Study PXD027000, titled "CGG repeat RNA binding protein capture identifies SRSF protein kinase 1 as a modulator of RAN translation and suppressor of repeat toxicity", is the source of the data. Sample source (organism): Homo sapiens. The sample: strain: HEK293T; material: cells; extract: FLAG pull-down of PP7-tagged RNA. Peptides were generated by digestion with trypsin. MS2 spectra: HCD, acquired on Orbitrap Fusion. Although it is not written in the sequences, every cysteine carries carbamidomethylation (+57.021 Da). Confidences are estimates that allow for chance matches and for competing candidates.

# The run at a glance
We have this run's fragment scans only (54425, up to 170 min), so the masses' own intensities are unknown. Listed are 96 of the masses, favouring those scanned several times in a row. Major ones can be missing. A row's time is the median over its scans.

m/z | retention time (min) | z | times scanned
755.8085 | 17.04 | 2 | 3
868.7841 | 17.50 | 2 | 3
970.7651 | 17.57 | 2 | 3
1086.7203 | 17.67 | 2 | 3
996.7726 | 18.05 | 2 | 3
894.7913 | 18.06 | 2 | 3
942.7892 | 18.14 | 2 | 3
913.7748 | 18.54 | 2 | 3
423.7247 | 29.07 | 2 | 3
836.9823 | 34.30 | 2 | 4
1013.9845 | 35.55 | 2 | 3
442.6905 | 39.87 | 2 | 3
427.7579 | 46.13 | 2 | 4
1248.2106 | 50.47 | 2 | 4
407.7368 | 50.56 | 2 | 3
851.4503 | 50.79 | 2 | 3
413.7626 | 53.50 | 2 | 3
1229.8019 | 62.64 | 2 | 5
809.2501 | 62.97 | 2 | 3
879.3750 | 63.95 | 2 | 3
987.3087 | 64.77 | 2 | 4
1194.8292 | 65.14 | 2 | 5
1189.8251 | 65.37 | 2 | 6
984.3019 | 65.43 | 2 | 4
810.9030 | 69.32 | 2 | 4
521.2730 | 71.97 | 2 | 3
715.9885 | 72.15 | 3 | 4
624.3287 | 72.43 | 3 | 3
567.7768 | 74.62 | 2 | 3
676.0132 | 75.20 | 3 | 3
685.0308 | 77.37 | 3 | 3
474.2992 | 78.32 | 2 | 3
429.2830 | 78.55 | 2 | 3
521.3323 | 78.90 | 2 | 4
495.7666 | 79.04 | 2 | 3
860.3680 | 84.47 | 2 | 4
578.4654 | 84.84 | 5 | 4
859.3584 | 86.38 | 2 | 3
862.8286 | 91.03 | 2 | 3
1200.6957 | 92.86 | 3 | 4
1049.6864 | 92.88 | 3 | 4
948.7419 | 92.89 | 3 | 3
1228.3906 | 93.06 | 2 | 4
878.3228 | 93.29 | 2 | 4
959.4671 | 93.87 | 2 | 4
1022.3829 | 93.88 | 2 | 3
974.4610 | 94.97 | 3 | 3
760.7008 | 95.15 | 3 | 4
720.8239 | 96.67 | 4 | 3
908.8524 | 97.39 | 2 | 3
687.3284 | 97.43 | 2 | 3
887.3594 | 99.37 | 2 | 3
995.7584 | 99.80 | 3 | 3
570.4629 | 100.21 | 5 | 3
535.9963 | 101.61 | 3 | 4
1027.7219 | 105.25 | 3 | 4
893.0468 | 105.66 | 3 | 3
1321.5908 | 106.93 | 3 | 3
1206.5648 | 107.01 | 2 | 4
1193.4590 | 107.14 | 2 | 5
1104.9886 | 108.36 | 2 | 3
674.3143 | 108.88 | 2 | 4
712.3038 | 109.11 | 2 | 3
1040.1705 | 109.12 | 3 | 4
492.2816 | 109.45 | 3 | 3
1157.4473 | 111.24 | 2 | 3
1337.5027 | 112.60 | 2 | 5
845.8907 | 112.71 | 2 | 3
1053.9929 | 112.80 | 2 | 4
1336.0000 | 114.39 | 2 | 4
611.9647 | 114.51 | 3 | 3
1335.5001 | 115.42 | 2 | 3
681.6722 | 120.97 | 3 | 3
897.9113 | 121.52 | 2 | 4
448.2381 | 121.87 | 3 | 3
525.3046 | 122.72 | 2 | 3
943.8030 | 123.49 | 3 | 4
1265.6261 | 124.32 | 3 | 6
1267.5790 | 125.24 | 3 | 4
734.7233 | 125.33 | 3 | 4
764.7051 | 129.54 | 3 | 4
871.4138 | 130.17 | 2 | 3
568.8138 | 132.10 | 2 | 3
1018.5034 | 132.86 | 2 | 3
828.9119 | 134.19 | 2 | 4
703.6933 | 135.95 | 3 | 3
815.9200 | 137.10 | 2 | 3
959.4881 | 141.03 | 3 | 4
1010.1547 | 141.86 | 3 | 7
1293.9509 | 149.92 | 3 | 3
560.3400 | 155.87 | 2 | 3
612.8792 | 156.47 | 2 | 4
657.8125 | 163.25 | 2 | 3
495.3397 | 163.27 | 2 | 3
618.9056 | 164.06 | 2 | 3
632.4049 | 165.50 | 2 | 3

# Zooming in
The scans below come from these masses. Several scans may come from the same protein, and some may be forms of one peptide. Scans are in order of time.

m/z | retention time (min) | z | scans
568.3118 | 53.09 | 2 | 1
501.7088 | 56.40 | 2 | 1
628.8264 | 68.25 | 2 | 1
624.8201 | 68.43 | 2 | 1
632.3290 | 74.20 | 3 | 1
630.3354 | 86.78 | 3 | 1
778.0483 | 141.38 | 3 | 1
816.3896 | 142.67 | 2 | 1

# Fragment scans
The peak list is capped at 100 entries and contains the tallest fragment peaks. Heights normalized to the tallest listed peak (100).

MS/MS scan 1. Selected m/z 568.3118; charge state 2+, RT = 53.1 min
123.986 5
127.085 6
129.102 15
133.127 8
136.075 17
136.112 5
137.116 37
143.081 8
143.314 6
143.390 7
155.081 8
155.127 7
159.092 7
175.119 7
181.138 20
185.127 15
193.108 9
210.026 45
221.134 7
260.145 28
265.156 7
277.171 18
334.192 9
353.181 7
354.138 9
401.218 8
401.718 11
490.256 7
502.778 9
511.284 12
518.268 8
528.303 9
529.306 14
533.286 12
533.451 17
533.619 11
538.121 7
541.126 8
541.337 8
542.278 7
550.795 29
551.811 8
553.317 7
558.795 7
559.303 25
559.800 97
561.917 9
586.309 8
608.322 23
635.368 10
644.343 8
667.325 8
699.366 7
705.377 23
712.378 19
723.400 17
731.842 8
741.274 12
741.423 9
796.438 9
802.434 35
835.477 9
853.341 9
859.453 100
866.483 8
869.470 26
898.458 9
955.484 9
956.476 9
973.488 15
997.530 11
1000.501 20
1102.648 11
Peaks accounted for:
- 859.453: y8
- 559.800: prec-NH3^2
- 802.434: y7
- 260.145: b2-NH3
- 559.303: prec-H2O^2
- 705.377: y6
- 608.322: y5
- 181.138: y1
- 712.378: b7
- 277.171: b2
- 511.284: y9^2
- 401.718: y7^2
- 502.778: y9-NH3^2
- 955.484: b9
- 528.303: b5
- 898.458: b8
- 334.192: b3
- 155.081: GP internal
- 221.134: y2-NH3
- 159.092: imm W
- 127.085: GP-CO internal
Candidate: NR(+6)GPPPSWGR(+6) (99%)
Source protein: Serine/arginine-rich splicing factor 3 (SRSF3, P84103)

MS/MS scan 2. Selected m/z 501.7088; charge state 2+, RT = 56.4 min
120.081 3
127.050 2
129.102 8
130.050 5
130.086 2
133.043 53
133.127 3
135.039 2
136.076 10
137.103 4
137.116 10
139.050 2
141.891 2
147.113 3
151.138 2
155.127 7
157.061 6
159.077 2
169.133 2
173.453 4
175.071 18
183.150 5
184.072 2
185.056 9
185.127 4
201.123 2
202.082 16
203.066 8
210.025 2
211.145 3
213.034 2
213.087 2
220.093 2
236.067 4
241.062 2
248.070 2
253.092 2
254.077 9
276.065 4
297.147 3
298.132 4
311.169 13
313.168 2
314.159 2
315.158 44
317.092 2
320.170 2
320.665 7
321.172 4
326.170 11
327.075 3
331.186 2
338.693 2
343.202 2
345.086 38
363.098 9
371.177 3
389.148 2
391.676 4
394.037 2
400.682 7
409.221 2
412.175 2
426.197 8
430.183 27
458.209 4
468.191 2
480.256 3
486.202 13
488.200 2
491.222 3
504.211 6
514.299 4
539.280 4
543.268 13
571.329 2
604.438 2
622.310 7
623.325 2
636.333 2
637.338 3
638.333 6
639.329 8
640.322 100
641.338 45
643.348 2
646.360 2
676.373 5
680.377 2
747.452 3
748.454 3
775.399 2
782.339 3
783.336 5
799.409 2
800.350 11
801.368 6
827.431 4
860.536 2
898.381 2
Peaks accounted for:
- 640.322: y5
- 133.043: imm C(cam)
- 315.158: y2
- 345.086: b3-H2O
- 430.183: y3
- 175.071: a2
- 543.268: y4
- 486.202: CPLD internal
- 800.350: y6
- 326.170: PLD internal
- 137.116: y1-H2O
- 185.056: b2-H2O
- 363.098: b3
- 203.066: b2
- 622.310: y5-H2O
- 320.665: y5^2
- 400.682: y6^2
- 155.127: y1
- 183.150: PL-CO internal
- 391.676: y6-H2O^2
- 276.065: DC internal
- 298.132: y2-NH3
- 458.209: SCPL internal
- 211.145: PL internal
- 371.177: CPL internal
- 297.147: y2-H2O
- 782.339: y6-H2O
- 248.070: SC internal
- 389.148: LDC internal
- 412.175: y3-H2O
Candidate: DSCPLDCK(+8) (99%)
Source protein: Serine/arginine-rich splicing factor 3 (SRSF3, P84103)

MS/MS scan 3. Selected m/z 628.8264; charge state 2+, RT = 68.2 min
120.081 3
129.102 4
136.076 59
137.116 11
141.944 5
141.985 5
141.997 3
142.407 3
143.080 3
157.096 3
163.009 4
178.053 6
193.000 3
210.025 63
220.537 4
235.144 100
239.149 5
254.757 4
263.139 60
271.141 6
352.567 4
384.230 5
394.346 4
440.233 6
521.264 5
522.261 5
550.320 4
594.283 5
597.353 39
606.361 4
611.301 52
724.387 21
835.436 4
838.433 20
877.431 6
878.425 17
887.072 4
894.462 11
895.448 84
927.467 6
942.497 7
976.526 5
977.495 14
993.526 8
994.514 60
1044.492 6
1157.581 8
Peaks accounted for:
- 235.144: a2
- 895.448: y9
- 263.139: b2
- 994.514: y10
- 136.076: imm Y
- 611.301: y6
- 724.387: y7
- 838.433: y8
- 878.425: y9-NH3
- 977.495: y10-NH3
- 137.116: y1-H2O
- 1157.581: y11
- 440.233: y4
- 271.141: VGN internal
- 594.283: y6-NH3
- 129.102: VG-CO internal
- 157.096: VG internal
Candidate: VYVGNLGNNGNK(+8) (99%)
Source protein: Serine/arginine-rich splicing factor 3 (SRSF3, P84103)

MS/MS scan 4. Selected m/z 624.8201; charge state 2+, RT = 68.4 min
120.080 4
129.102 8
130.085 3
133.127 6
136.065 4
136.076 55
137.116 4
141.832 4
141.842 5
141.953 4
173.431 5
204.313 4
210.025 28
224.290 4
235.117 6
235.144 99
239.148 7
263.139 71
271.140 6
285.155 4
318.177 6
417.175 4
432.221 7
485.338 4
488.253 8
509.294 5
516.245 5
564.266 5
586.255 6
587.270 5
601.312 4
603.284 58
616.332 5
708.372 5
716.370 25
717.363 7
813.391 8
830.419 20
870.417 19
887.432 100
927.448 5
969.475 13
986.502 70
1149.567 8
Against scan 3, this peptide measures about 8.01 Da lighter. Recurring here: that scan's b2. Moved by the same mass: that scan's y4 to 432.221, y6 to 603.284, y7 to 716.370, y8 to 830.419, y9 to 887.432.
Peaks accounted for:
- 887.432: y9
- 235.144: a2
- 263.139: b2
- 986.502: y10
- 603.284: y6
- 136.076: imm Y
- 716.370: y7
- 830.419: y8
- 969.475: y10-NH3
- 813.391: y8-NH3
- 1149.567: y11
- 129.102: y1-H2O
- 432.221: y4
- 586.255: y6-NH3
- 271.140: VGN internal
- 318.177: y3
- 516.245: b5-NH3
- 285.155: GNL internal
- 130.085: y1-NH3
Candidate: VYVGNLGNNGNK (99%)
Source protein: Serine/arginine-rich splicing factor 3 (SRSF3, P84103)

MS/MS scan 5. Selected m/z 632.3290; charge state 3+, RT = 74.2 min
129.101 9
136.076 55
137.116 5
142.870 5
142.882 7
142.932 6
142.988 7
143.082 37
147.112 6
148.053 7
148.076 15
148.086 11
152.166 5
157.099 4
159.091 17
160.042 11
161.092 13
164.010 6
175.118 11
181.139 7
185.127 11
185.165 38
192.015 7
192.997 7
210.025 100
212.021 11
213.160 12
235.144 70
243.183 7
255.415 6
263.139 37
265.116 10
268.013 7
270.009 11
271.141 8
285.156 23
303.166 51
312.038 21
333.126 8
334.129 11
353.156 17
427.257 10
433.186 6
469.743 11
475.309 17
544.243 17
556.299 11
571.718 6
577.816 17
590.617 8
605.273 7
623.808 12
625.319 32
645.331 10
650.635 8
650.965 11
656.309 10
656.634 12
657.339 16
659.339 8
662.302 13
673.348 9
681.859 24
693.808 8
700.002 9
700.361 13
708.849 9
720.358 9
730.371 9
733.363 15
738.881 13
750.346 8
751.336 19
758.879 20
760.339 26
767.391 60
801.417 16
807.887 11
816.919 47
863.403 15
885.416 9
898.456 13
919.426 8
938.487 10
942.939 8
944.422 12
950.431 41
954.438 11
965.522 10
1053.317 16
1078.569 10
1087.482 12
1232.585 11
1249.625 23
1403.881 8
Against scan 3, the neutral mass is about 638.33 Da heavier. The peaks in common include that scan's b2. Moved by the same mass: that scan's y4 to 1078.569 (y9 here), y6 to 1249.625 (y11 here).
Peaks accounted for:
- 235.144: a2
- 767.391: y14^2
- 136.076: imm Y
- 816.919: y15^2
- 263.139: b2
- 625.319: y11^2
- 681.859: y12^2
- 285.156: GNL internal
- 1249.625: y11
- 758.879: y14-NH3^2
- 657.339: y5
- 898.456: y16^2
- 738.881: y13^2
- 556.299: y4
- 185.127: y1
- 1232.585: y11-NH3
- 427.257: y3
- 1078.569: y9
- 673.348: y12-NH3^2
- 730.371: y13-NH3^2
- 271.141: VGN internal
Candidate: VYVGNLGNNGNK(+8)TELER(+10) (99%)
Source protein: Serine/arginine-rich splicing factor 3 (SRSF3, P84103)

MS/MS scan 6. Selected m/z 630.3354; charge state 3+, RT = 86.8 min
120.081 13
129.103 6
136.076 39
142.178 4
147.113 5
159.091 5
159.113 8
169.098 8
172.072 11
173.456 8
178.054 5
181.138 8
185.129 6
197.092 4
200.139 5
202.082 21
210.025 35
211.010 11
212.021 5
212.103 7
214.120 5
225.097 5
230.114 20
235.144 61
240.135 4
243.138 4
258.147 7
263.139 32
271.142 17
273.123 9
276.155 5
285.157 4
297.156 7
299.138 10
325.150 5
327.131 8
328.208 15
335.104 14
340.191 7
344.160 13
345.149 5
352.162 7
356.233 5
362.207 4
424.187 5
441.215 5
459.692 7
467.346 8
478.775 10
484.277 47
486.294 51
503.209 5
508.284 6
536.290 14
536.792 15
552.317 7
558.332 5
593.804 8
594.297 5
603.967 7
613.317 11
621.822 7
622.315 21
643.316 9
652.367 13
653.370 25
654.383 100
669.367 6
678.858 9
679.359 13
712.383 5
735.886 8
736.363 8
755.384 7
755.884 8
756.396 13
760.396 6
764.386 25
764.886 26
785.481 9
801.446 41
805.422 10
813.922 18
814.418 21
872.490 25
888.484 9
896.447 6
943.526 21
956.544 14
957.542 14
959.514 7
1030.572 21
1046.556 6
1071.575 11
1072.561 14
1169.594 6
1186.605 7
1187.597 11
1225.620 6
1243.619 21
Relative to scan 4, this peptide measures about 640.36 Da heavier. Recurring here: that scan's b2. Moved by the same mass: that scan's y4 to 1072.561 (y9 here), y6 to 1243.619 (y11 here).
Peaks accounted for:
- 235.144: a2
- 136.076: imm Y
- 263.139: b2
- 764.886: y14^2 iso1
- 764.386: y14^2
- 1243.619: y11
- 622.315: y11^2
- 814.418: y15^2 iso1
- 813.922: y15^2
- 536.792: y9^2
- 1072.561: y9
- 679.359: y12^2 iso1
- 613.317: y11-H2O^2
- 805.422: y15-NH3^2
- 678.858: y12^2
- 735.886: y13^2
- 593.804: y10^2
- 181.138: y1
- 755.884: y14-NH3^2
- 1186.605: y10
- 552.317: y4
- 755.384: y14-H2O^2
- 1169.594: y10-NH3
- 1225.620: y11-H2O
- 362.207: b3
Candidate: VYVGNLGNNGNK(+6)TELER(+6) (99%)
Source protein: Serine/arginine-rich splicing factor 3 (SRSF3, P84103)

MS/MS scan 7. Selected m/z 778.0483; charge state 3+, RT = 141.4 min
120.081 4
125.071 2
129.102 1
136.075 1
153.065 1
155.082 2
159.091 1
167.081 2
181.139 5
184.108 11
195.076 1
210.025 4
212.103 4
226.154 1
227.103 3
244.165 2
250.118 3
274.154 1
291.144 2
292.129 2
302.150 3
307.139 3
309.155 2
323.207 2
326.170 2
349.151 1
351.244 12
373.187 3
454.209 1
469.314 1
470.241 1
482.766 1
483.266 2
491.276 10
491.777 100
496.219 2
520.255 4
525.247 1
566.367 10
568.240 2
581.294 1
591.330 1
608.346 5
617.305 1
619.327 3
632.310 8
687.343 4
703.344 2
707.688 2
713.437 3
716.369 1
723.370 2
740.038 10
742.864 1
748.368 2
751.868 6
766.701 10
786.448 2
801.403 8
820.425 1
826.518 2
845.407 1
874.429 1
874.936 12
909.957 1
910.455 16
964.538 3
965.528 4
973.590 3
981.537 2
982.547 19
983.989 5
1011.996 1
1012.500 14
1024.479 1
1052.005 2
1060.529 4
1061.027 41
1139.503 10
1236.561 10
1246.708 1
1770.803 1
Peaks accounted for:
- 491.777: y9^2
- 1061.027: y19^2
- 982.547: y9
- 910.455: y16^2
- 1012.500: y18^2
- 874.936: y15^2
- 351.244: y3
- 184.108: a2
- 740.038: y20^3
- 801.403: y14^2
- 632.310: PR(+6)DAAD internal
- 751.868: y13^2
- 181.139: y1
- 983.989: y17^2
- 608.346: y6
- 120.081: imm F
- 965.528: y9-NH3
- 212.103: b2
- 687.343: y12^2
- 520.255: PGFAF internal
- 964.538: y9-H2O
- 302.150: PGF internal
- 373.187: PGFA internal
- 619.327: PGFAFV internal
- 155.082: PG internal
- 723.370: y7
- 483.266: y9-NH3^2
- 291.144: b3-H2O
- 309.155: b3
- 707.688: y19^3
- 496.219: b5-NH3
- 292.129: b3-NH3
- 470.241: PPGFA internal
- 349.151: b4-NH3
- 195.076: b2-NH3
- 617.305: PPGFAF internal
- 742.864: y13-H2O^2
Candidate: NPPGFAFVEFEDPR(+6)DAADAVR(+6) (99%)
Source protein: Serine/arginine-rich splicing factor 3 (SRSF3, P84103)

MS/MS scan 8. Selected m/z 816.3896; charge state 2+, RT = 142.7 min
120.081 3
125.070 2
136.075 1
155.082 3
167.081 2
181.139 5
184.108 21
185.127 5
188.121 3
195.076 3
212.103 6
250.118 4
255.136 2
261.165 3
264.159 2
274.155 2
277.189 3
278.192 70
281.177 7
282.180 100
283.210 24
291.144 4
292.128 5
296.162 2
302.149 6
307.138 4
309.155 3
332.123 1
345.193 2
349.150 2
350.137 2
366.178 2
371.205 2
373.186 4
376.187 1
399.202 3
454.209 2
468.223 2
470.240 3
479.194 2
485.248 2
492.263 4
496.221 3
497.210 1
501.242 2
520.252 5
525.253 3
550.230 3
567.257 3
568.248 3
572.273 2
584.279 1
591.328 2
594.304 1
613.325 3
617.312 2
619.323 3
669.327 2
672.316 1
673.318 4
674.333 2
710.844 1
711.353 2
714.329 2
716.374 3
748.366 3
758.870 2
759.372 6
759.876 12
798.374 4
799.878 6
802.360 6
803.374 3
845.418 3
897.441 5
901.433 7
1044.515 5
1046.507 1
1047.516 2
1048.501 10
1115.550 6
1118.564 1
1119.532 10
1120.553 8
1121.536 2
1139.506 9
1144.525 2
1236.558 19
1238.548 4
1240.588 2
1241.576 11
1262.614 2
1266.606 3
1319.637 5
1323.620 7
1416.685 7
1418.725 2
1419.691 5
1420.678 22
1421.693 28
Against scan 7, the neutral mass is about 700.36 Da lighter. The peaks in common include that scan's b2 and b3. Shifted by that mass, divided by the ion's charge: that scan's y19^2 to 710.844 (y12^2 here).
Peaks accounted for:
- 282.180: y2
- 1421.693: y12 iso1
- 1420.678: y12
- 184.108: a2
- 1048.501: y8
- 1119.532: y9
- 1323.620: y11
- 901.433: y7
- 212.103: b2
- 802.360: y6
- 759.372: y13^2
- 302.149: PGF internal
- 520.252: PGFAF internal
- 185.127: y1
- 292.128: b3-NH3
- 373.186: PGFA internal
- 673.318: y5
- 291.144: b3-H2O
- 120.081: imm F
- 470.240: PPGFA internal
- 567.257: b6-NH3
- 1266.606: y10
- 309.155: b3
- 619.323: PGFAFV internal
- 496.221: b5-NH3
- 195.076: b2-NH3
- 399.202: PPGF internal
- 366.178: b4
- 714.329: b7-NH3
- 617.312: PPGFAF internal
- 349.150: b4-NH3
- 584.279: b6
- 710.844: y12^2
- 376.187: FVE internal
Candidate: NPPGFAFVEFEDPR(+10) (99%)
Source protein: Serine/arginine-rich splicing factor 3 (SRSF3, P84103) (or a close relative)

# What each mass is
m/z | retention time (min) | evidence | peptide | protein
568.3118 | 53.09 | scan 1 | NR(+6)GPPPSWGR(+6) | SRSF3
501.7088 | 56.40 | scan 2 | DSCPLDCK(+8) | SRSF3
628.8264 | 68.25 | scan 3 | VYVGNLGNNGNK(+8) | SRSF3
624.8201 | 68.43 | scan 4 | VYVGNLGNNGNK | SRSF3
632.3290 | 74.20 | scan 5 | VYVGNLGNNGNK(+8)TELER(+10) | SRSF3
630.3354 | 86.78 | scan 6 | VYVGNLGNNGNK(+6)TELER(+6) | SRSF3
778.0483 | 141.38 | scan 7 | NPPGFAFVEFEDPR(+6)DAADAVR(+6) | SRSF3
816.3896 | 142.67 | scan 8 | NPPGFAFVEFEDPR(+10) | SRSF3 (or a close relative)

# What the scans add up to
- Scans 1, 2, 3, 4, 5, 6, 7 and 8: 6 peptides of Serine/arginine-rich splicing factor 3 (SRSF3, P84103). These scans cover residues 4-28, 44-64 and 89-98 of its 164 residues. 1 of the peptides could also come from a close relative.